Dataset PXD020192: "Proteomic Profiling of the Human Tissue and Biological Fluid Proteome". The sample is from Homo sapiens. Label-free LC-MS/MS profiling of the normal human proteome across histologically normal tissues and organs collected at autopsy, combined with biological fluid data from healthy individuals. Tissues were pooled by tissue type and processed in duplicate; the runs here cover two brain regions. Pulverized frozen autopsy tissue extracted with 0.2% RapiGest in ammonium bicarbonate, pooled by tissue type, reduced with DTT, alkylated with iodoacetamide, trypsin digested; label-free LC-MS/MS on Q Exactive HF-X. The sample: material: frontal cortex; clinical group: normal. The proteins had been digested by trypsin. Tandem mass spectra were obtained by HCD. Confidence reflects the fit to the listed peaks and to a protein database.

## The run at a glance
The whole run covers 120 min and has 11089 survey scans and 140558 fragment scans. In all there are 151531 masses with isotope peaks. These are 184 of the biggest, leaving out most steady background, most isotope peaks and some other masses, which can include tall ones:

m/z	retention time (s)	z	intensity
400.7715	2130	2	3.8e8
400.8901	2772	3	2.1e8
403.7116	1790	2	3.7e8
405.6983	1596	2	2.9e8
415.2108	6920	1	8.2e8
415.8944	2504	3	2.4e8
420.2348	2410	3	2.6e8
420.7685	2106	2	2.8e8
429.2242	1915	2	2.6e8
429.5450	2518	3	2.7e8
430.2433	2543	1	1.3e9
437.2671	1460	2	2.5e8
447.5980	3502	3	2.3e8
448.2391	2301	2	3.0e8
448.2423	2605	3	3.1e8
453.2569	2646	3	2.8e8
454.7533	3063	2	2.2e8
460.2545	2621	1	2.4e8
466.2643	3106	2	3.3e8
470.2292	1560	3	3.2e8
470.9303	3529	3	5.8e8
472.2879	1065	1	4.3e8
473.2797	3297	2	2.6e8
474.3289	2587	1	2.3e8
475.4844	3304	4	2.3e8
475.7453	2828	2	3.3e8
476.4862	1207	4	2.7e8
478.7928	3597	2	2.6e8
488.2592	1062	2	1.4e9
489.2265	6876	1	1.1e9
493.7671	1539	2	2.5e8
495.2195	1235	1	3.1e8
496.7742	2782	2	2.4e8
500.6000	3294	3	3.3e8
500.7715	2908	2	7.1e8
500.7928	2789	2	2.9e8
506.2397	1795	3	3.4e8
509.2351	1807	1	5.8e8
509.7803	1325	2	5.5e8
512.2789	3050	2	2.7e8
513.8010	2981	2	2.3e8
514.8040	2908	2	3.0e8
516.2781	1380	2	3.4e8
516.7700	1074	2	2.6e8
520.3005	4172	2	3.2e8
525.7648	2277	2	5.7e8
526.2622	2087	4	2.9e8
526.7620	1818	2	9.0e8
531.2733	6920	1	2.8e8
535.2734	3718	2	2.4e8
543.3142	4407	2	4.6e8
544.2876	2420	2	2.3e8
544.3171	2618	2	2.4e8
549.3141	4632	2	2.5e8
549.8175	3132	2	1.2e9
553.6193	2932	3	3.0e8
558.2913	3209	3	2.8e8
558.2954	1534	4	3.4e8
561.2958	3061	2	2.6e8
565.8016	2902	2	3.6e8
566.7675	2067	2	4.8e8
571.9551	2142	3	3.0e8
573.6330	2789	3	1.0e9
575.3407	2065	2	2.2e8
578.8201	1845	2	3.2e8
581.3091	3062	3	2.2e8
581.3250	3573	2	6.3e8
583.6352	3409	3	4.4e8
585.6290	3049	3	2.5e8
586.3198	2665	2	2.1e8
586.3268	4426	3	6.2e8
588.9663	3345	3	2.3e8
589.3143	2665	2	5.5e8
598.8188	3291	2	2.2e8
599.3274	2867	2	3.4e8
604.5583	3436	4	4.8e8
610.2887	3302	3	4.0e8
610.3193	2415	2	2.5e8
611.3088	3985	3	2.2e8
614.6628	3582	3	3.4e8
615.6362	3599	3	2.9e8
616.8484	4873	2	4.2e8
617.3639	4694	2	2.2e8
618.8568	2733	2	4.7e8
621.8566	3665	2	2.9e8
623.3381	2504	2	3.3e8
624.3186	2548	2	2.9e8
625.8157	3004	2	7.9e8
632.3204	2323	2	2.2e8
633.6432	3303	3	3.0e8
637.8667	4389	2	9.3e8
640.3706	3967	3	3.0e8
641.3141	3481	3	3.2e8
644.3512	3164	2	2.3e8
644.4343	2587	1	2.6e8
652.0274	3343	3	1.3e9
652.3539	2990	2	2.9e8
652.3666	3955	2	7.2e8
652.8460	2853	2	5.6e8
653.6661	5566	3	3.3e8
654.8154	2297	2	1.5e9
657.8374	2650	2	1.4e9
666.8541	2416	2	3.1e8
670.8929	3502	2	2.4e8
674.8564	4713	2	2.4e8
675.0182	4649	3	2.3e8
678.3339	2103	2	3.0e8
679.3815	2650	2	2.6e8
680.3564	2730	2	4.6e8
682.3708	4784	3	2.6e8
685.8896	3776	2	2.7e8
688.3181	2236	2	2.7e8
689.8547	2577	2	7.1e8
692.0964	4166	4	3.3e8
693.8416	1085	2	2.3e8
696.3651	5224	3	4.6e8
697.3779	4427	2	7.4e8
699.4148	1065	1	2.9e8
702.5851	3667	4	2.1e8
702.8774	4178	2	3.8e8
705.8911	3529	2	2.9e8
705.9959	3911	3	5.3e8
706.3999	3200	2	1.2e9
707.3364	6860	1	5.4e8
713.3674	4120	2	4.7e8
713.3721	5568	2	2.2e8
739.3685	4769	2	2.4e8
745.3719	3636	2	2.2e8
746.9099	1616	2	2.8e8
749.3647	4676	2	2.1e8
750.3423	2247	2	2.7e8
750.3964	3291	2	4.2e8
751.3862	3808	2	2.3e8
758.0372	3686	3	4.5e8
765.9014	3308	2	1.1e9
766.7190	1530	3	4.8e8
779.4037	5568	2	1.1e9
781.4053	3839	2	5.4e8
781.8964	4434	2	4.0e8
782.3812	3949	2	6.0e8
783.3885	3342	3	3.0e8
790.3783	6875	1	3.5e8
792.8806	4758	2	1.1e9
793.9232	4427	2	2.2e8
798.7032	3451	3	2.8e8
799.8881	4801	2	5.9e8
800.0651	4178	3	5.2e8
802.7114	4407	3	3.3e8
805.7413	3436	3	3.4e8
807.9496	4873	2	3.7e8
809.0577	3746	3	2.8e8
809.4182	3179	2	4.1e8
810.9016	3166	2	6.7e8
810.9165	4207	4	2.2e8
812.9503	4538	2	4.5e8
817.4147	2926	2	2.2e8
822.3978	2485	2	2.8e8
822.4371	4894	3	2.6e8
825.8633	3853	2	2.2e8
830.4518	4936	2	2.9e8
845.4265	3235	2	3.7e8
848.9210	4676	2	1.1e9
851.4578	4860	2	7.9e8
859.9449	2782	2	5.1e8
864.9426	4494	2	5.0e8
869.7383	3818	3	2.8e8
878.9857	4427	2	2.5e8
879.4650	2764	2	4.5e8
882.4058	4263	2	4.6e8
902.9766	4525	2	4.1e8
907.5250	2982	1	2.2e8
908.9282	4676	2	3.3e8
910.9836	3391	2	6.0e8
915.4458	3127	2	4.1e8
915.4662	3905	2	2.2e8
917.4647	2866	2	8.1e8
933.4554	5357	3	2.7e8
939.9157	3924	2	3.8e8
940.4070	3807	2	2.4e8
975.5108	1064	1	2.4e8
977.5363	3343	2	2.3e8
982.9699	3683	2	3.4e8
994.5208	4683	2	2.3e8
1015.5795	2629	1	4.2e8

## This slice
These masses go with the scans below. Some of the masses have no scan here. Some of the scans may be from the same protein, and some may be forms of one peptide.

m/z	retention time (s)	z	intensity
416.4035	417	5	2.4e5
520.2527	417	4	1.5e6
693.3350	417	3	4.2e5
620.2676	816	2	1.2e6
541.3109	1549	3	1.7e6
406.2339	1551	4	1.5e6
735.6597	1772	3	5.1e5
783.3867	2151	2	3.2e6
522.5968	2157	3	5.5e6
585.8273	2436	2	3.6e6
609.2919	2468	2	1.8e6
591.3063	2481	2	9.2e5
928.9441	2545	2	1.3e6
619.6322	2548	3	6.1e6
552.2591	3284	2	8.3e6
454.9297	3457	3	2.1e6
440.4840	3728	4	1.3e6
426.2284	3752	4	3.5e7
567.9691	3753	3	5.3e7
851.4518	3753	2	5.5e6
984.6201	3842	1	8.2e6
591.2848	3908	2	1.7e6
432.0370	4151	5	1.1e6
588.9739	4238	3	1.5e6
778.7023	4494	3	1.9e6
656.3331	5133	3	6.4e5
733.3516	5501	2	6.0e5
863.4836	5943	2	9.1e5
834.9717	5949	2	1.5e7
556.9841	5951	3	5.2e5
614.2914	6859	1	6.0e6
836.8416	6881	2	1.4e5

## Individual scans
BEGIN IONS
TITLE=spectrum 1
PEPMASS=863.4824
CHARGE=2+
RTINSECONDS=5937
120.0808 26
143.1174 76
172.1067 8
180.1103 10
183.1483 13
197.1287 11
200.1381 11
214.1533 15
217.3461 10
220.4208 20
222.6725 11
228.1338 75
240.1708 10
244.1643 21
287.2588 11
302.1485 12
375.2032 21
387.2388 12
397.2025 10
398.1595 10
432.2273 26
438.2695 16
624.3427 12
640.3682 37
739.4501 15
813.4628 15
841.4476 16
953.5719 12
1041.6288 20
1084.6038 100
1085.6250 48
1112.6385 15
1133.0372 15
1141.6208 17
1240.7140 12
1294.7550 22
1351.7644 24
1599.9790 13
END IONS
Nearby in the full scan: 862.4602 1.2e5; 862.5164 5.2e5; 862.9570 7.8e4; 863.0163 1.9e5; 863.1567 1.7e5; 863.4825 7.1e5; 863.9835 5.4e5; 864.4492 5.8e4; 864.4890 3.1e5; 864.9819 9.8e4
Possible identities:
  (+57.02)-IGFGPIPFSLPEGLPK	outside chance
Source protein: Neurofilament heavy polypeptide (NEFH, P12036), if the peptide is right
Peak labels: 244.1643 = y2, 640.3682 = y6, 1084.6038 = y10, 1294.7550 = y12, 1351.7644 = y13, 228.1338 = b2, 375.2032 = b3, 432.2273 = b4, 624.3427 = b6-H2O, 143.1174 = a1, 200.1381 = a2, 302.1485 = int(FGP), 120.0808 = immonium F

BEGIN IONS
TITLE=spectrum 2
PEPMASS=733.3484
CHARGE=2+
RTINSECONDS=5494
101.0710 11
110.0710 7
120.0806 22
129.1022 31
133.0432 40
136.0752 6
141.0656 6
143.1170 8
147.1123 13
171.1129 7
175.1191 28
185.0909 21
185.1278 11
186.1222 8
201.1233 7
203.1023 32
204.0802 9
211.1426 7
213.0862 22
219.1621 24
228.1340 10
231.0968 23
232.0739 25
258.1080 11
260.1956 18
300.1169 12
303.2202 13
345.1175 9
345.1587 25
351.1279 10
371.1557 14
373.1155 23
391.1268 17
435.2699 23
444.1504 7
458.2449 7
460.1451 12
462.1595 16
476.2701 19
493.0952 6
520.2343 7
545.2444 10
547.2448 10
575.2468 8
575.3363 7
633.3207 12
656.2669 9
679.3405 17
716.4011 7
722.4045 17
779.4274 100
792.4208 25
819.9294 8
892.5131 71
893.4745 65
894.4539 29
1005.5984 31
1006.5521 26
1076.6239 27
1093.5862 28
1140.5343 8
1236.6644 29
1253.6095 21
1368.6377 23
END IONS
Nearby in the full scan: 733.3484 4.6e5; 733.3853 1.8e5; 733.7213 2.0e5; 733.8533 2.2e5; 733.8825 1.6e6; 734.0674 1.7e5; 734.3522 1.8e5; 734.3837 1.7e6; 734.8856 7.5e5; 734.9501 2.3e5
Possible identities:
  PDC(+57.02)SLTLEDFLR	secure
Source protein: PHD finger protein 24 (PHF24, Q9UPV7)
Peak labels: 175.1191 = y1, 435.2699 = y3, 679.3405 = y5, 792.4208 = y6, 893.4745 = y7, 1006.5521 = y8, 1093.5862 = y9, 1253.6095 = y10, 1368.6377 = y11, 213.0862 = b2, 373.1155 = b3, 460.1451 = b4, 656.2669 = b6-H2O, 185.0909 = a2, 345.1175 = a3, 120.0806 = immonium F, 133.0432 = immonium C(cam)

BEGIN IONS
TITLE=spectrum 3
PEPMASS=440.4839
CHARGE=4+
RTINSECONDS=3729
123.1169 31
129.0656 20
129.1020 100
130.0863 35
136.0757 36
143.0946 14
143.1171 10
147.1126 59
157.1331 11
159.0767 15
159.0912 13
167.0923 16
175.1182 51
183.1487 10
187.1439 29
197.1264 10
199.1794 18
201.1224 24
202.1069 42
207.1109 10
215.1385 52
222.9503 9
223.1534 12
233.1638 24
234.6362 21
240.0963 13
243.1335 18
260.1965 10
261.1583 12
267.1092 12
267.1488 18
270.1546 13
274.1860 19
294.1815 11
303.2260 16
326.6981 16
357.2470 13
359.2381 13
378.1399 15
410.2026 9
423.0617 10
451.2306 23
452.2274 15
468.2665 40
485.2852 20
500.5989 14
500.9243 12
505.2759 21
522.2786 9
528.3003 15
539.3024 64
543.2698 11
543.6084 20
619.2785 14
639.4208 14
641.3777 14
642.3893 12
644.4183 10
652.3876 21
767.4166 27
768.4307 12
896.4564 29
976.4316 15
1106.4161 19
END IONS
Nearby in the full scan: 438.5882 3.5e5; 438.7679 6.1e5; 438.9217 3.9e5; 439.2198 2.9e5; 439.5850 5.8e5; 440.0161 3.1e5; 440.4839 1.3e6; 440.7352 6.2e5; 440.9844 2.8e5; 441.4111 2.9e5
Possible identities:
  LEQEHLLEDIAH(+57.02)VR	probable
Source protein: Neurofilament heavy polypeptide (NEFH, P12036)
Peak labels: 175.1182 = y1, 274.1860 = y2, 468.2665 = y3, 234.6362 = y3²⁺, 539.3024 = y4, 270.1546 = y4²⁺, 652.3876 = y5, 326.6981 = y5²⁺, 767.4166 = y6, 896.4564 = y7, 505.2759 = y8²⁺, 243.1335 = b2, 522.2786 = y4-NH3, 619.2785 = b5-H2O, 215.1385 = a2

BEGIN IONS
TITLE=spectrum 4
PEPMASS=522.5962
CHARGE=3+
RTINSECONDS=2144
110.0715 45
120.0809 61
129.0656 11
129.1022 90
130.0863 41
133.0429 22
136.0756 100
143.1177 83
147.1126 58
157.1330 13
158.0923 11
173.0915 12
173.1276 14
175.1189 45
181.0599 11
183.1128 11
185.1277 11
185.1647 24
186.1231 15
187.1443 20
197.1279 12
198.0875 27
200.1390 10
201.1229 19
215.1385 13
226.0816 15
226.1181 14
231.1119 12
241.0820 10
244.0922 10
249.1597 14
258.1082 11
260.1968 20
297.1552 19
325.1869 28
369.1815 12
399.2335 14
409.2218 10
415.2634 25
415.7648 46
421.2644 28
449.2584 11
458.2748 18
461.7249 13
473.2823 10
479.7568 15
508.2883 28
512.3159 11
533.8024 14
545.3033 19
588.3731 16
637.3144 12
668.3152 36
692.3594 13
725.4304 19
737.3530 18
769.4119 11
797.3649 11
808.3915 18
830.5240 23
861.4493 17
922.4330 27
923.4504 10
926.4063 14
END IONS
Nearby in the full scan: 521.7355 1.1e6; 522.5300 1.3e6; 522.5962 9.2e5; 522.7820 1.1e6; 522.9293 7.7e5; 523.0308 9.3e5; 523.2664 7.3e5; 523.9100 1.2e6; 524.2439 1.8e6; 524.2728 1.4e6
Possible identities:
  KAQALQEEC(+57.02)GYLR	secure
Source protein: Neurofilament heavy polypeptide (NEFH, P12036)
Peak labels: 175.1189 = y1, 508.2883 = y4, 668.3152 = y5, 797.3649 = y6, 926.4063 = y7, 200.1390 = b2, 399.2335 = b4, 512.3159 = b5, 769.4119 = b7, 158.0923 = y1-NH3, 183.1128 = b2-NH3, 133.0429 = immonium C(cam), 136.0756 = immonium Y

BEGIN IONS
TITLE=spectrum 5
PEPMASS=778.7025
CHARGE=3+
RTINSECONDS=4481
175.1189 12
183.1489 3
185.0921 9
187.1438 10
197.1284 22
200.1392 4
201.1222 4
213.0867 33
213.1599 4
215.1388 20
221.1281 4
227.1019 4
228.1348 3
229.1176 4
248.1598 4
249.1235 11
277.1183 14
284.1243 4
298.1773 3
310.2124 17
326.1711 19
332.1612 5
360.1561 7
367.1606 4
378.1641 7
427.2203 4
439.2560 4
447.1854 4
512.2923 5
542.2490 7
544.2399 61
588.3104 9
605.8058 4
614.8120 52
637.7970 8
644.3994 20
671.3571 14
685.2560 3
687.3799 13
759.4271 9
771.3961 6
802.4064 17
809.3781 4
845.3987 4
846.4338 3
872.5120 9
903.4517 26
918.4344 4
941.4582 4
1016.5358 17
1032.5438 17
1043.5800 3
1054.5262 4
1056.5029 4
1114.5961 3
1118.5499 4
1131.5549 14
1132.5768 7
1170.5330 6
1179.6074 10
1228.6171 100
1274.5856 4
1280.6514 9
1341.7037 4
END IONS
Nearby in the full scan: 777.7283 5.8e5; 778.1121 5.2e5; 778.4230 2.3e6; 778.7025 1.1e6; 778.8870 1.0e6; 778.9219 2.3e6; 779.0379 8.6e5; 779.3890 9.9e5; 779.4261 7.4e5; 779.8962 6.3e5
Possible identities: no reliable match
Seems to contain ions of: ITIPDLTDVNAIDR (2+, m/z 778.42): 175.1189 = y1, 215.1388 = b2, 588.3104 = y5, 687.3799 = y6, 802.4064 = y7, 903.4517 = y8, 1016.5358 = y9, 1228.6171 = y11, 1341.7037 = y12

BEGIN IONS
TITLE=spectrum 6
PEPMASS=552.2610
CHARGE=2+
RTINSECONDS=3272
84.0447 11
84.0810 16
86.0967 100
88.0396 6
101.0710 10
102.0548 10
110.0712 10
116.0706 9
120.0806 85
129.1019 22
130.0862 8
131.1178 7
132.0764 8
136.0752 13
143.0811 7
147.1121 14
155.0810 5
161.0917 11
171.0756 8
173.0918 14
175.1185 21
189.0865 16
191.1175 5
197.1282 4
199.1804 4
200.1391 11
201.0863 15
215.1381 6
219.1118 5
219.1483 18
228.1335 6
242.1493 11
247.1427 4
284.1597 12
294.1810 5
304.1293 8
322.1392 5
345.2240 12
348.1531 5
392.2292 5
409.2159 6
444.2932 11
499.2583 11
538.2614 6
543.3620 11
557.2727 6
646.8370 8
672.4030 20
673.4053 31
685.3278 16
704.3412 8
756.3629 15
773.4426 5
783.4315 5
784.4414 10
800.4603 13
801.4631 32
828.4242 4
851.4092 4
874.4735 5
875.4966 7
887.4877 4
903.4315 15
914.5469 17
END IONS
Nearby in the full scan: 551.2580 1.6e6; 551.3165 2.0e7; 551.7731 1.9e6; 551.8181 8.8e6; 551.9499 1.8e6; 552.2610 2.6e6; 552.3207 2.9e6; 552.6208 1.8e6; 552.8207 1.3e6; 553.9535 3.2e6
Possible identities:
  AEFAFEYAR	secure
Source protein: Isocitrate dehydrogenase [NAD] subunit alpha, mitochondrial (IDH3A, P50213)
Peak labels: 175.1185 = y1, 409.2159 = y3, 538.2614 = y4, 685.3278 = y5, 756.3629 = y6, 903.4315 = y7, 201.0863 = b2, 348.1531 = b3, 173.0918 = a2, 84.0447 = immonium E-H2O, 102.0548 = immonium E, 120.0806 = immonium F, 136.0752 = immonium Y

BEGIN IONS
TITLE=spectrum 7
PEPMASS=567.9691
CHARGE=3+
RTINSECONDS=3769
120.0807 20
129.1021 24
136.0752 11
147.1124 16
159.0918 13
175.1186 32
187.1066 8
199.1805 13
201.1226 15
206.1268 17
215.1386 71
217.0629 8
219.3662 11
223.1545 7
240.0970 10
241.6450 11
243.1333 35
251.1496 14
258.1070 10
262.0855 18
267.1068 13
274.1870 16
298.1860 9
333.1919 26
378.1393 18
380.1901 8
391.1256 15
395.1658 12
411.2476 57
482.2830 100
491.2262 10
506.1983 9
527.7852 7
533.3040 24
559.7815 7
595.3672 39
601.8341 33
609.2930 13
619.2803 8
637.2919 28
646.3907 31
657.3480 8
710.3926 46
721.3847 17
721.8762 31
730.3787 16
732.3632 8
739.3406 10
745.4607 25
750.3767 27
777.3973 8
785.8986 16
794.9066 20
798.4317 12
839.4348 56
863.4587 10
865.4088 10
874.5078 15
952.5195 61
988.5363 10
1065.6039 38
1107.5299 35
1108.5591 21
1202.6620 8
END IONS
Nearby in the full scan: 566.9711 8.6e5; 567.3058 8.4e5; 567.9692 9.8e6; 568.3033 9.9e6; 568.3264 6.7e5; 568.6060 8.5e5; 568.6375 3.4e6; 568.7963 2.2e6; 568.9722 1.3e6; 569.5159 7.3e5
Against scan 3, the neutral mass is about 57.02 Da lighter. The peaks in common include that scan's b2, y1 and y2. Shifted by that mass, divided by the ion's charge: scan 3's y3 to 411.2476, y3²⁺ to 206.1268, y4 to 482.2830, y4²⁺ to 241.6450, y5 to 595.3672.
Possible identities:
  LEQEHLLEDIAHVR	secure
Source protein: Neurofilament heavy polypeptide (NEFH, P12036)
Peak labels: 175.1186 = y1, 274.1870 = y2, 411.2476 = y3, 206.1268 = y3²⁺, 482.2830 = y4, 241.6450 = y4²⁺, 595.3672 = y5, 298.1860 = y5²⁺, 710.3926 = y6, 839.4348 = y7, 952.5195 = y8, 1065.6039 = y9, 533.3040 = y9²⁺, 1202.6620 = y10, 601.8341 = y10²⁺, 730.3787 = y12²⁺, 794.9066 = y13²⁺, 243.1333 = b2, 637.2919 = b5, 750.3767 = b6, 863.4587 = b7, 1107.5299 = b9, 657.3480 = y11-H2O²⁺, 721.3847 = y12-H2O²⁺, 721.8762 = y12-NH3²⁺, 785.8986 = y13-H2O²⁺, 619.2803 = b5-H2O, 732.3632 = b6-H2O, 215.1386 = a2, 223.1545 = int(HL-CO), 240.0970 = int(EQ-H2O), 251.1496 = int(HL), 258.1070 = int(EQ), 267.1068 = int(EH), 380.1901 = int(EHL), 395.1658 = int(QEH)

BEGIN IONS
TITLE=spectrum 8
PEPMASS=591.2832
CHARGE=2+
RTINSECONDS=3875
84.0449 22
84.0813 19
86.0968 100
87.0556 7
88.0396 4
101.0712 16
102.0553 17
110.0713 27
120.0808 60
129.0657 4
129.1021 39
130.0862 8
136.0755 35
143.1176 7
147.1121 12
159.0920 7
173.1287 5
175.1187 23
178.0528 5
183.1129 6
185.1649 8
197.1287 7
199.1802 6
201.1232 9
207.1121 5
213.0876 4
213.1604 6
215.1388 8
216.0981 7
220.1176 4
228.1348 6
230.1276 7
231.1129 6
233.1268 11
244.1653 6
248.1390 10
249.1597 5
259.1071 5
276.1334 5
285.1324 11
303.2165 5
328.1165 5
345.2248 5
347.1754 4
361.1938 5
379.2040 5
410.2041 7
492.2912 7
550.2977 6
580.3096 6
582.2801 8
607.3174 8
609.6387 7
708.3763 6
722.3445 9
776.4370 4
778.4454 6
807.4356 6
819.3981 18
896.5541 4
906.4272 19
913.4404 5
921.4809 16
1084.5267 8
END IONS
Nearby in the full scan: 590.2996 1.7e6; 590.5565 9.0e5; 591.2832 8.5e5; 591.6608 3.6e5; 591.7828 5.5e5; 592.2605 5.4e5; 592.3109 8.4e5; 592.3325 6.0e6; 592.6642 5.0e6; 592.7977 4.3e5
Possible identities:
  QFSPDDFLGR	secure
Source protein: Intersectin-1 (ITSN1, Q15811) (or a close relative)
Peak labels: 175.1187 = y1, 345.2248 = y3, 492.2912 = y4, 607.3174 = y5, 722.3445 = y6, 819.3981 = y7, 410.2041 = y7²⁺, 906.4272 = y8, 276.1334 = b2, 259.1071 = b2-NH3, 101.0712 = a1, 248.1390 = a2, 582.2801 = precursor-H2O²⁺, 213.0876 = int(PD), 84.0449 = immonium Q-NH3, 86.0968 = immonium L/I, 88.0396 = immonium D, 120.0808 = immonium F

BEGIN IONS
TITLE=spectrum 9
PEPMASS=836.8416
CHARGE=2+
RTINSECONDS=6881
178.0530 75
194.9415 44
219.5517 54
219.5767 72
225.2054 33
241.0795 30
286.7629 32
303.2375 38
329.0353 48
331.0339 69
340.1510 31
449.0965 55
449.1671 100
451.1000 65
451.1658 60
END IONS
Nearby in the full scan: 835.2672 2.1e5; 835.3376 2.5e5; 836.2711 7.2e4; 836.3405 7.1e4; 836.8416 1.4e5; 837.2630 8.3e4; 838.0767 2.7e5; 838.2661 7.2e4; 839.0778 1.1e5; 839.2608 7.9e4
Possible identities: unidentified

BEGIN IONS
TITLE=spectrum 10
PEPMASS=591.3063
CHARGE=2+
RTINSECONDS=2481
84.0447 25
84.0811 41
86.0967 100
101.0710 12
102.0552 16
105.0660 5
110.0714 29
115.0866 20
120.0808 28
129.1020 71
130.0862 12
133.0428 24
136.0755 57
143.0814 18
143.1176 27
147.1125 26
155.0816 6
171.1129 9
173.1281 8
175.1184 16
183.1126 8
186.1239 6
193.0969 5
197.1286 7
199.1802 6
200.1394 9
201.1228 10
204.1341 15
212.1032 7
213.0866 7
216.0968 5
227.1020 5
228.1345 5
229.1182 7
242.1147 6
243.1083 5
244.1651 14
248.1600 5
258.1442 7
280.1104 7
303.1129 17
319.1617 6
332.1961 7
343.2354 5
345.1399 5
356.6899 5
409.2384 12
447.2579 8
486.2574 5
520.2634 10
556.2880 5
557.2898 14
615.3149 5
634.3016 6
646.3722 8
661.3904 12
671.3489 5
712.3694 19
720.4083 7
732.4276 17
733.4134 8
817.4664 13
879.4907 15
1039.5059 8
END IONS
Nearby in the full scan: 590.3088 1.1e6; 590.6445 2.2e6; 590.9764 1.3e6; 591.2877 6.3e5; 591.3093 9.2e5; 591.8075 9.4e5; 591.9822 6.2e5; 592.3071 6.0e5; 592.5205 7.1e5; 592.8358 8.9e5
Possible identities:
  AAC(+57.02)FATIKDGK	secure
Source protein: Isocitrate dehydrogenase [NAD] subunit alpha, mitochondrial (IDH3A, P50213)
Peak labels: 147.1125 = y1, 204.1341 = y2, 319.1617 = y3, 447.2579 = y4, 661.3904 = y6, 732.4276 = y7, 879.4907 = y8, 1039.5059 = y9, 520.2634 = y9²⁺, 143.0814 = b2, 303.1129 = b3, 129.1020 = y1-H2O, 130.0862 = y1-NH3, 186.1239 = y2-H2O, 115.0866 = a2, 343.2354 = int(TIK), 84.0811 = immonium K-NH3, 86.0967 = immonium L/I, 120.0808 = immonium F, 133.0428 = immonium C(cam)

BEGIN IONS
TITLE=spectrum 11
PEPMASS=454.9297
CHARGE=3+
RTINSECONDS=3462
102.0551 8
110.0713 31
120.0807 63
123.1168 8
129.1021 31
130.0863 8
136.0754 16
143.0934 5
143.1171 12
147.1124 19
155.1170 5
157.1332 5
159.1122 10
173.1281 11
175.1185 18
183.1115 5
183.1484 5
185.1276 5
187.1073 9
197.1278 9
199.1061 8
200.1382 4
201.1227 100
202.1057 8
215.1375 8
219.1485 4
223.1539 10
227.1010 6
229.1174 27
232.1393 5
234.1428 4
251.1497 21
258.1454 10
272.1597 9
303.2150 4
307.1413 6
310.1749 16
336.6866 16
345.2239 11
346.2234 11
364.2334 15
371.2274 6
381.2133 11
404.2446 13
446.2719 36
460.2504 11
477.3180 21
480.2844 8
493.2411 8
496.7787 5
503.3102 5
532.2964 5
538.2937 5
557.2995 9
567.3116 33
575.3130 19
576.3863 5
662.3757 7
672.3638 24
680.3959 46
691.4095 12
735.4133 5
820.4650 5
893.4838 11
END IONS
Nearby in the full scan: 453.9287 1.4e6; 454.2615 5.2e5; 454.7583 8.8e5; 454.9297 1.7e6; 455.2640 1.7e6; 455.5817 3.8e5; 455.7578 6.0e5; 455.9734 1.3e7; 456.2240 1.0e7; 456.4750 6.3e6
Possible identities:
  VSLAVSAFKDGLR	secure
Source protein: PHD finger protein 24 (PHF24, Q9UPV7)
Peak labels: 175.1185 = y1, 345.2239 = y3, 460.2504 = y4, 735.4133 = y6, 893.4838 = y8, 496.7787 = y9²⁺, 532.2964 = y10²⁺, 187.1073 = b2, 371.2274 = b4, 538.2937 = b11²⁺, 159.1122 = a2, 120.0807 = immonium F
Probably co-isolated: HLLLVDPEGTIR (3+, m/z 454.93): 251.1497 = b2, 364.2334 = b3, 446.2719 = y4, 477.3180 = b4, 575.3130 = y5, 576.3863 = b5, 672.3638 = y6, 691.4095 = b6

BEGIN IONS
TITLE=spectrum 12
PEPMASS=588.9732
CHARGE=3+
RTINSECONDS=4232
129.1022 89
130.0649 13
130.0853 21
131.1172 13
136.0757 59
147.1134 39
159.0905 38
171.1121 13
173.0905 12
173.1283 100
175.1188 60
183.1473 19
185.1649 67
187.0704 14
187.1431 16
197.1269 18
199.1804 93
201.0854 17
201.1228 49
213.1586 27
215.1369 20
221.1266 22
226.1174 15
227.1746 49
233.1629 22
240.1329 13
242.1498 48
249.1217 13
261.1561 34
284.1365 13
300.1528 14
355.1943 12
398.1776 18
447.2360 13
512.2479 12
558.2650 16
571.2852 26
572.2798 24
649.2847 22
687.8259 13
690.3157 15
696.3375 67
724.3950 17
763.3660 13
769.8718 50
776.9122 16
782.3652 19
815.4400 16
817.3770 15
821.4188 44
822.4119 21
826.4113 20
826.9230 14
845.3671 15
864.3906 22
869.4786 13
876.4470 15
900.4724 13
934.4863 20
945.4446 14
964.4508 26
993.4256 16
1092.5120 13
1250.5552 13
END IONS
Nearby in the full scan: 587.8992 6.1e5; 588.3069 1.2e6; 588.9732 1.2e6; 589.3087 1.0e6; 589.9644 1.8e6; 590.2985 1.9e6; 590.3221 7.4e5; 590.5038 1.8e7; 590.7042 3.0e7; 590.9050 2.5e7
Possible identities:
  ILFPGRDYIDQWNK	secure
Source protein: Mitogen-activated protein kinase 10 (MAPK10, P53779) (or a close relative)
Peak labels: 147.1134 = y1, 261.1561 = y2, 447.2360 = y3, 690.3157 = y5, 696.3375 = y11²⁺, 769.8718 = y12²⁺, 826.4113 = y13²⁺, 227.1746 = b2, 129.1022 = y1-H2O, 130.0853 = y1-NH3, 558.2650 = y4-NH3, 687.8259 = y11-NH3²⁺, 199.1804 = a2, 136.0757 = immonium Y, 159.0905 = immonium W

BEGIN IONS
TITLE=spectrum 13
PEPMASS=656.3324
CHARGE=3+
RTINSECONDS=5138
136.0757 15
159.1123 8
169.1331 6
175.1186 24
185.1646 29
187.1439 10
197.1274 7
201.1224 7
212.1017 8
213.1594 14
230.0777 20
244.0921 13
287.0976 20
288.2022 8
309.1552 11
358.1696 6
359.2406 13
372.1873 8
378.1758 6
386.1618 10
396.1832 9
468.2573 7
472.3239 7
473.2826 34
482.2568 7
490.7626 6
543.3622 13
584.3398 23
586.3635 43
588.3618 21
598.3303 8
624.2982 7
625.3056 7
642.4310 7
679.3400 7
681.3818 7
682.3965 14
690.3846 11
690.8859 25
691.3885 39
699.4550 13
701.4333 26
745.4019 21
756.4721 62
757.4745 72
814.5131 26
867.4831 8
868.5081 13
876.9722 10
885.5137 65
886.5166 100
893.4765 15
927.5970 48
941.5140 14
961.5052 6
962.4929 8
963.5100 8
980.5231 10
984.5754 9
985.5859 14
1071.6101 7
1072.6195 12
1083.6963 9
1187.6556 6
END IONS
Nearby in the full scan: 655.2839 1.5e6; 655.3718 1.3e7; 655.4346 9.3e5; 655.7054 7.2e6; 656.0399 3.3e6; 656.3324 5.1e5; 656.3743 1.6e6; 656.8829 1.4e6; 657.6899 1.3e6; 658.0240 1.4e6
Possible identities:
  C(+57.02)KVIPDC(+57.02)SLTLEDFLR with an M+1 precursor	uncertain
Source protein: PHD finger protein 24 (PHF24, Q9UPV7), if the peptide is right
Peak labels: 175.1186 = y1, 288.2022 = y2, 679.3400 = y5, 893.4765 = y7

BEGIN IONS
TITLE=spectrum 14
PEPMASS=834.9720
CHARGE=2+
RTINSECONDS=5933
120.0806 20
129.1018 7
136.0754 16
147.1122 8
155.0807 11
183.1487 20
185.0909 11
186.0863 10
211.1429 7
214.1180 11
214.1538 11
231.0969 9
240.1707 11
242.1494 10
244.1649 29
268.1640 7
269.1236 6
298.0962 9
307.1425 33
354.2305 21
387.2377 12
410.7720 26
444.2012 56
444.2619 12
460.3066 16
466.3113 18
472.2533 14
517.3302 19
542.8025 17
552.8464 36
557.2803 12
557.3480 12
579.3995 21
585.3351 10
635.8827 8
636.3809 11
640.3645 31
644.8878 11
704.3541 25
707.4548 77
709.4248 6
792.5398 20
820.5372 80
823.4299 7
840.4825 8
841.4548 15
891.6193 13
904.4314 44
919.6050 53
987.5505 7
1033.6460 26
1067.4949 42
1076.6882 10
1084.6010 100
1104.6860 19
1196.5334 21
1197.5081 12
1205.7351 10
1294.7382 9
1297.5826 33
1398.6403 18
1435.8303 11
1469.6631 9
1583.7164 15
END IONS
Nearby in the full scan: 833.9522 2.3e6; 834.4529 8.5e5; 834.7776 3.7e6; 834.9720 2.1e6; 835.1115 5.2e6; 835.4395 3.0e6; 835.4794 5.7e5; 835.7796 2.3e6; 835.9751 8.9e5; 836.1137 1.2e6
Possible identities:
  IGFGPIPFSLPEGLPK	secure
Source protein: Neurofilament heavy polypeptide (NEFH, P12036)
Peak labels: 147.1122 = y1, 244.1649 = y2, 640.3645 = y6, 840.4825 = y8, 987.5505 = y9, 1084.6010 = y10, 542.8025 = y10²⁺, 1294.7382 = y12, 472.2533 = b5, 585.3351 = b6, 129.1018 = y1-H2O, 444.2619 = a5, 120.0806 = immonium F

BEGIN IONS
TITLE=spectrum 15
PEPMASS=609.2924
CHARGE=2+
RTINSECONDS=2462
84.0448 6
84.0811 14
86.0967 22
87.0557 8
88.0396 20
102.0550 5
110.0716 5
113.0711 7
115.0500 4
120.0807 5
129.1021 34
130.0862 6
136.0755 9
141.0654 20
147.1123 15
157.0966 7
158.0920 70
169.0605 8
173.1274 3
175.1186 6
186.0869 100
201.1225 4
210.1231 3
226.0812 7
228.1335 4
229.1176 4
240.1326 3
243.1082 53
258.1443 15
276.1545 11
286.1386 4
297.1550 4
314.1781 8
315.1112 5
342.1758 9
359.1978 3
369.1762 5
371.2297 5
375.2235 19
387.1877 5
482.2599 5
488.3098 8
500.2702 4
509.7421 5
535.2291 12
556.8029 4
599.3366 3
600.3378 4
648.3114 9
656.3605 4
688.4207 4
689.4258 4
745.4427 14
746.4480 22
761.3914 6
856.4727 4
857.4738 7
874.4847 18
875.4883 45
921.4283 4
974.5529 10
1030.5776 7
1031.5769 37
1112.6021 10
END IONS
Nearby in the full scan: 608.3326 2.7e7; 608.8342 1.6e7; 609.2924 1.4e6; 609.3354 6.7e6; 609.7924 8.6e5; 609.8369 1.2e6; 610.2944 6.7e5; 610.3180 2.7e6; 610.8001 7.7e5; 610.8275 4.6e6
Possible identities:
  AAGPC(+57.02)LLAEC(+57.02)R	secure
Source protein: ADP-ribose glycohydrolase MACROD2 (MACROD2, A1Z1Q3)
Peak labels: 175.1186 = y1, 535.2291 = y4, 648.3114 = y5, 761.3914 = y6, 921.4283 = y7, 509.7421 = y8²⁺, 297.1550 = b4, 158.0920 = y1-NH3, 84.0448 = immonium E-H2O, 86.0967 = immonium L/I, 102.0550 = immonium E
Probably co-isolated: NAGVEGSLIVEK (2+, m/z 608.33): 147.1123 = y1, 186.0869 = b2, 243.1082 = b3, 276.1545 = y2, 342.1758 = b4, 375.2235 = y3, 488.3098 = y4, 688.4207 = y6, 745.4427 = y7, 874.4847 = y8, 1030.5776 = y10

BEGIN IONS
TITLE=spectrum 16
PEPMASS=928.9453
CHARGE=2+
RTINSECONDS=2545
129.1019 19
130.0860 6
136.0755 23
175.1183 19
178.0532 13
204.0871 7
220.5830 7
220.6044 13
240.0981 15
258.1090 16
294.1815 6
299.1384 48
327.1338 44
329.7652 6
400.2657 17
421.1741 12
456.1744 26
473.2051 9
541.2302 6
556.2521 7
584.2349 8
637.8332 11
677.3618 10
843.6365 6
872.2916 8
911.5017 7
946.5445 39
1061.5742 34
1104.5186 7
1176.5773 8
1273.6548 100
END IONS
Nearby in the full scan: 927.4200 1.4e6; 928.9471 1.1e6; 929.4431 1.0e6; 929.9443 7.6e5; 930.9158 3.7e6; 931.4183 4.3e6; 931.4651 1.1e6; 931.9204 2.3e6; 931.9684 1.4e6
Possible identities:
  YYEQPDN(+0.98)GVLNYPKR	secure
Source protein: Sodium/potassium-transporting ATPase subunit beta-2 (ATP1B2, P14415)
Peak labels: 175.1183 = y1, 400.2657 = y3, 677.3618 = y5, 946.5445 = y8, 1061.5742 = y9, 1273.6548 = y11, 327.1338 = b2, 456.1744 = b3, 584.2349 = b4, 299.1384 = a2, 240.0981 = int(EQ-H2O), 258.1090 = int(EQ), 421.1741 = int(YEQ), 136.0755 = immonium Y

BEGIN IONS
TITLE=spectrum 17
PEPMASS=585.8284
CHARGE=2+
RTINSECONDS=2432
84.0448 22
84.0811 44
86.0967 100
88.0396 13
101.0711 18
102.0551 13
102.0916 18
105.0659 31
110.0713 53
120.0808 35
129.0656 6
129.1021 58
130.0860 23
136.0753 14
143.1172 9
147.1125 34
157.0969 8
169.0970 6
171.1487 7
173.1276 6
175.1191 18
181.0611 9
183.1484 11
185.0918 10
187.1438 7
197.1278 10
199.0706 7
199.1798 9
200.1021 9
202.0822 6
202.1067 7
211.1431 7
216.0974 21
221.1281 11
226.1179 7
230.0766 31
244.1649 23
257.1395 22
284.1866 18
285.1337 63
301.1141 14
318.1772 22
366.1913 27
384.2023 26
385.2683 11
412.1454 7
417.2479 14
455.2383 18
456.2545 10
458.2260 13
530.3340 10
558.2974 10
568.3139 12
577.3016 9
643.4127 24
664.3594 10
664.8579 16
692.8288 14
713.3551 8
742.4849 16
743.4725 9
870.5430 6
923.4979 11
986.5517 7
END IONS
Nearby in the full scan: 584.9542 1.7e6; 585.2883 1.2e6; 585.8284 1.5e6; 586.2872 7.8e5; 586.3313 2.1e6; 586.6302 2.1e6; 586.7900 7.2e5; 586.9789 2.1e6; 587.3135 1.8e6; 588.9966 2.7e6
Possible identities:
  SPSQQEILLR	probable
Source protein: Diacylglycerol lipase-alpha (DAGLA, Q9Y4D2)
Peak labels: 175.1191 = y1, 643.4127 = y5, 986.5517 = y8, 185.0918 = b2, 157.0969 = a2, 84.0448 = immonium E-H2O, 86.0967 = immonium L/I, 101.0711 = immonium Q, 102.0551 = immonium E

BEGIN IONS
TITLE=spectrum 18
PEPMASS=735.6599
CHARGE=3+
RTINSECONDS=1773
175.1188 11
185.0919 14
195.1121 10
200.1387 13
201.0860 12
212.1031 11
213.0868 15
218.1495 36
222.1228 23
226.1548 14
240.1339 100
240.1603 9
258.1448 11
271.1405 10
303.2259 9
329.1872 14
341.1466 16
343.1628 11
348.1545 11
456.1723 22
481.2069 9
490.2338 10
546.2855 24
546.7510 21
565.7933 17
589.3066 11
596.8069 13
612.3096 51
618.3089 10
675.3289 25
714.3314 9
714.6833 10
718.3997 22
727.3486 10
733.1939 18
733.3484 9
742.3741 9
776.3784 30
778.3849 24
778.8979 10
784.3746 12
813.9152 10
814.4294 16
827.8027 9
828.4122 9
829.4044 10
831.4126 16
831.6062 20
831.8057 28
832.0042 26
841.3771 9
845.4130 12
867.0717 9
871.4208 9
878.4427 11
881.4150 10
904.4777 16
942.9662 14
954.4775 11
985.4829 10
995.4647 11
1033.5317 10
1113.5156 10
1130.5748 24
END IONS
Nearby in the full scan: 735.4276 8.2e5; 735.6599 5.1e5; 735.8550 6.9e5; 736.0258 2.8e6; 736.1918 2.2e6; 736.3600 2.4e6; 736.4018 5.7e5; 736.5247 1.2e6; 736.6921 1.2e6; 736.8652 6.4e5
Possible identities:
  GGPVGC(+57.02)SEAGGPSPGGPGDPGEGPR	probable
Source protein: Aspartate beta-hydroxylase domain-containing protein 1 (ASPHD1, Q5U4P2)
Peak labels: 175.1188 = y1, 329.1872 = y3, 612.3096 = y6, 727.3486 = y7, 881.4150 = y9, 995.4647 = y11, 546.7510 = y12²⁺, 212.1031 = b3

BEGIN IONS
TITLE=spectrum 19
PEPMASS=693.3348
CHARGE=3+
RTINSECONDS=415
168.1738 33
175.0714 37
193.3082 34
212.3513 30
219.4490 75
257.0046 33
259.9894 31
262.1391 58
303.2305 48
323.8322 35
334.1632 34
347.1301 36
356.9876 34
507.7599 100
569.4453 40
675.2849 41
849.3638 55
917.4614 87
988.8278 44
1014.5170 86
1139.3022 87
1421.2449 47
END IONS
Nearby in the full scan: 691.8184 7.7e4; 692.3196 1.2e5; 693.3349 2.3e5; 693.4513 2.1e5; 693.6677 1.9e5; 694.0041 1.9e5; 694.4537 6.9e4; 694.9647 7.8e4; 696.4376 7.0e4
Possible identities:
  SSSTDQKDSKPPEKATEDK	probable
Source protein: Neurofilament heavy polypeptide (NEFH, P12036)
Peak labels: 262.1391 = y2, 917.4614 = y8, 1014.5170 = y9, 507.7599 = y9²⁺, 175.0714 = b2, 849.3638 = b8

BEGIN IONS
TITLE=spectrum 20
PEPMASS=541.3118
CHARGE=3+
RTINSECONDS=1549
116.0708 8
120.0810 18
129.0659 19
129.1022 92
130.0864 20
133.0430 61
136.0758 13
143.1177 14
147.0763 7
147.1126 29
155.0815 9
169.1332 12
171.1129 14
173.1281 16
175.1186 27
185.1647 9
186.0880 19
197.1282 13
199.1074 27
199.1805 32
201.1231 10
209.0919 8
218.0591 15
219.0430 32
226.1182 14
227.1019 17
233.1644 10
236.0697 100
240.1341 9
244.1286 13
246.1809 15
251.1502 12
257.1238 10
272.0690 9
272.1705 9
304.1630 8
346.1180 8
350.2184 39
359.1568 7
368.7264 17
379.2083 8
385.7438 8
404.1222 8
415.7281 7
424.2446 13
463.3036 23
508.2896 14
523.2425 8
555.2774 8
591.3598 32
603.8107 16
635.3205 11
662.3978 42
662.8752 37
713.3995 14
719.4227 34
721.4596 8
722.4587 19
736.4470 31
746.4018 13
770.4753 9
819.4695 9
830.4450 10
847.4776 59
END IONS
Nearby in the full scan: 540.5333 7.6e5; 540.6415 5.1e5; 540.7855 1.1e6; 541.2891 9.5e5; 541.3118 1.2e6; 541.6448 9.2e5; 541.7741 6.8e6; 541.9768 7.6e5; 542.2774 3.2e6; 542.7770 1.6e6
Possible identities:
  VPTPEKEAPAKVEVK	probable
Source protein: Neurofilament heavy polypeptide (NEFH, P12036)
Peak labels: 147.1126 = y1, 246.1809 = y2, 770.4753 = y7, 385.7438 = y7²⁺, 662.8752 = y12²⁺, 713.3995 = y13²⁺, 508.2896 = y14³⁺, 197.1282 = b2, 129.1022 = y1-H2O, 130.0864 = y1-NH3, 169.1332 = a2

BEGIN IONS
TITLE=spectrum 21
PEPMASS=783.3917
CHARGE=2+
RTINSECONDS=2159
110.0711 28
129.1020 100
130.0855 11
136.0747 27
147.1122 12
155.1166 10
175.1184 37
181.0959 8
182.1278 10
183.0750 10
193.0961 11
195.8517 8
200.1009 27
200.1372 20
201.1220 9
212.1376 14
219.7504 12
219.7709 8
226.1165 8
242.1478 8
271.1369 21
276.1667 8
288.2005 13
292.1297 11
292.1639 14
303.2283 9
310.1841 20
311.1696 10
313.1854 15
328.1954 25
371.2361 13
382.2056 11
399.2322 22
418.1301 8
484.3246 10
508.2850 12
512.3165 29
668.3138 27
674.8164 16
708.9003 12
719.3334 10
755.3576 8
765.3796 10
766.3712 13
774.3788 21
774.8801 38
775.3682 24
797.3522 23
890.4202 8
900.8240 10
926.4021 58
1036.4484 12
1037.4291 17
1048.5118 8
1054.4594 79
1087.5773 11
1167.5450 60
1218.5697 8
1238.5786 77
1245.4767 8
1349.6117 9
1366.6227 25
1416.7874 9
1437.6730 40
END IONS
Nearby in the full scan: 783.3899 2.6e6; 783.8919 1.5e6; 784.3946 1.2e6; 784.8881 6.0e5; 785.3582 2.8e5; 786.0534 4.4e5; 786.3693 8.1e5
Same neutral mass as scan 4, at another charge and at about the same time. Shared peaks include that scan's b2, b4, b5, y1, y4, y5, y6 and y7.
Possible identities:
  KAQALQEEC(+57.02)GYLR	secure
Source protein: Neurofilament heavy polypeptide (NEFH, P12036)
Peak labels: 175.1184 = y1, 288.2005 = y2, 508.2850 = y4, 668.3138 = y5, 797.3522 = y6, 926.4021 = y7, 1054.4594 = y8, 1167.5450 = y9, 1238.5786 = y10, 1366.6227 = y11, 1437.6730 = y12, 719.3334 = y12²⁺, 200.1372 = b2, 328.1954 = b3, 399.2322 = b4, 512.3165 = b5, 1036.4484 = y8-H2O, 1037.4291 = y8-NH3, 1349.6117 = y11-NH3, 674.8164 = y11-H2O²⁺, 182.1278 = b2-H2O, 310.1841 = b3-H2O, 311.1696 = b3-NH3, 382.2056 = b4-NH3, 371.2361 = a4, 484.3246 = a5, 774.3788 = precursor-H2O²⁺, 774.8801 = precursor-NH3²⁺, 200.1009 = int(AQ), 242.1478 = int(LQ), 271.1369 = int(AQA), 313.1854 = int(QAL), 136.0747 = immonium Y

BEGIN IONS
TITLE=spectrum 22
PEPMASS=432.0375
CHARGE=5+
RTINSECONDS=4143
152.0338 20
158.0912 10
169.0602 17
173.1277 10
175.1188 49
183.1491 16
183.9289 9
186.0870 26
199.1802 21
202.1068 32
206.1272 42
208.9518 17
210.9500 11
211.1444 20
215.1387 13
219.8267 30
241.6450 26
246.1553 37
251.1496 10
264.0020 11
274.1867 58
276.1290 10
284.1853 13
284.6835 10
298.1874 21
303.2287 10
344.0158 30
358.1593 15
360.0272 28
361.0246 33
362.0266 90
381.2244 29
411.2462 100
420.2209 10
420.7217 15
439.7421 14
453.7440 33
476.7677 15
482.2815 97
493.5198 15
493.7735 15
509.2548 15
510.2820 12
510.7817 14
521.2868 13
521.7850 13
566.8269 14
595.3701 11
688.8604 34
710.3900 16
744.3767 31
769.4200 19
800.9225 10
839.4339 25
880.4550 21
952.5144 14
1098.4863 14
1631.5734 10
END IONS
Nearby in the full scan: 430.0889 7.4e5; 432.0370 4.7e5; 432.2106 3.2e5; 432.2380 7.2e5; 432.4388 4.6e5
Compared with scan 7, this peptide measures about 454.27 Da heavier. Shared peaks include scan 7's y3²⁺, y4, y4²⁺, y5, y5²⁺, y6, y7 and y8.
Possible identities:
  GQLRLEQEHLLEDIAHVR	secure
Source protein: Neurofilament heavy polypeptide (NEFH, P12036)
Peak labels: 175.1188 = y1, 274.1867 = y2, 411.2462 = y3, 206.1272 = y3²⁺, 482.2815 = y4, 241.6450 = y4²⁺, 595.3701 = y5, 298.1874 = y5²⁺, 710.3900 = y6, 839.4339 = y7, 420.2209 = y7²⁺, 952.5144 = y8, 476.7677 = y8²⁺, 186.0870 = b2, 284.6835 = b5²⁺, 169.0602 = b2-NH3, 158.0912 = a2, 358.1593 = int(LED)

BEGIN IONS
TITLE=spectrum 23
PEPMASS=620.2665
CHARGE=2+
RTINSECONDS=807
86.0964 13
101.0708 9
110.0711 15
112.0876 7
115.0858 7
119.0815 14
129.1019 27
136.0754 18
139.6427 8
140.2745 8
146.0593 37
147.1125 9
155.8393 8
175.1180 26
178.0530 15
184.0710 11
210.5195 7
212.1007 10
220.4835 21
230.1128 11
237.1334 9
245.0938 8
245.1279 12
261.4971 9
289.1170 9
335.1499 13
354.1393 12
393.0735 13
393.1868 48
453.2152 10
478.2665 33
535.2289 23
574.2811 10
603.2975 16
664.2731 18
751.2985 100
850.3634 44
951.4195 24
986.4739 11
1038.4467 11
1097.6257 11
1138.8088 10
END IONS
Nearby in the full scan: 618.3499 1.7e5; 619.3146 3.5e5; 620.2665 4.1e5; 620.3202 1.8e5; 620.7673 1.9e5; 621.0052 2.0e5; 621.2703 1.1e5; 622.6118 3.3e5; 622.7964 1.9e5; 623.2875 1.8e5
Possible identities:
  GSGSTVSEAEC(+57.02)R	secure
Source protein: PHD finger protein 24 (PHF24, Q9UPV7)
Peak labels: 175.1180 = y1, 335.1499 = y2, 535.2289 = y4, 664.2731 = y5, 751.2985 = y6, 850.3634 = y7, 951.4195 = y8, 1038.4467 = y9, 289.1170 = b4, 184.0710 = b3-H2O, 112.0876 = immonium R-NH3

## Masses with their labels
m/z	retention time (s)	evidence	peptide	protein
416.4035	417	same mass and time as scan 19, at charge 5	SSSTDQKDSKPPEKATEDK	NEFH
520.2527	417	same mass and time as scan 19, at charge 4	SSSTDQKDSKPPEKATEDK	NEFH
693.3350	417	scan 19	SSSTDQKDSKPPEKATEDK	NEFH
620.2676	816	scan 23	GSGSTVSEAEC(+57.02)R	PHF24
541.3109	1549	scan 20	VPTPEKEAPAKVEVK	NEFH
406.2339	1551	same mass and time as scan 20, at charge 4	VPTPEKEAPAKVEVK	NEFH
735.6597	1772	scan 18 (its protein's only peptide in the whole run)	GGPVGC(+57.02)SEAGGPSPGGPGDPGEGPR	ASPHD1 (rests on one peptide)
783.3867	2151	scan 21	KAQALQEEC(+57.02)GYLR	NEFH
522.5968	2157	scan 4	KAQALQEEC(+57.02)GYLR	NEFH
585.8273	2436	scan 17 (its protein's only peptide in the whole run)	SPSQQEILLR	DAGLA (rests on one peptide)
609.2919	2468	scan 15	AAGPC(+57.02)LLAEC(+57.02)R	MACROD2
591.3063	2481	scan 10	AAC(+57.02)FATIKDGK	IDH3A
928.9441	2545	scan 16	YYEQPDN(+0.98)GVLNYPKR	ATP1B2
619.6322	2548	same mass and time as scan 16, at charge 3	YYEQPDN(+0.98)GVLNYPKR	ATP1B2
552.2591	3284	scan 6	AEFAFEYAR	IDH3A
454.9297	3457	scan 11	VSLAVSAFKDGLR	PHF24
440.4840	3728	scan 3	LEQEHLLEDIAH(+57.02)VR	NEFH
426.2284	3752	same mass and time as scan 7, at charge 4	LEQEHLLEDIAHVR	NEFH
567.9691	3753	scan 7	LEQEHLLEDIAHVR	NEFH
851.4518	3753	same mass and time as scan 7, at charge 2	LEQEHLLEDIAHVR	NEFH
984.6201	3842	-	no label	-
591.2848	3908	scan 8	QFSPDDFLGR	ITSN1 (or a close relative)
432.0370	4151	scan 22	GQLRLEQEHLLEDIAHVR	NEFH
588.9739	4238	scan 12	ILFPGRDYIDQWNK	MAPK10 (or a close relative)
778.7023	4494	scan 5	no label	-
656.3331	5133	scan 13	C(+57.02)KVIPDC(+57.02)SLTLEDFLR with an M+1 precursor (uncertain)	PHF24, if the peptide is right
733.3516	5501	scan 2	PDC(+57.02)SLTLEDFLR	PHF24
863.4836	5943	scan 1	(+57.02)-IGFGPIPFSLPEGLPK (only a guess)	NEFH, if the peptide is right
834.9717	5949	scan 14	IGFGPIPFSLPEGLPK	NEFH
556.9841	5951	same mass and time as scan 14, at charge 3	IGFGPIPFSLPEGLPK	NEFH
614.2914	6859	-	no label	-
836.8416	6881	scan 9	no label	-

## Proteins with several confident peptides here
- Scans 2, 11 and 23: 3 peptides of PHD finger protein 24 (PHF24, Q9UPV7). These scans cover residues 17-29, 214-225 and 306-317 of its 400 residues. Scan 13 may belong here too.
- Scans 3, 4, 7, 14, 19, 20, 21 and 22: 6 peptides of Neurofilament heavy polypeptide (NEFH, P12036). These scans cover residues 165-182, 219-231, 413-428, 903-917 and 997-1015 of its 1020 residues. Scan 1 may belong here too.
- Scans 6 and 10: 2 peptides of Isocitrate dehydrogenase [NAD] subunit alpha, mitochondrial (IDH3A, P50213). These scans cover residues 180-188 and 329-339 of its 366 residues.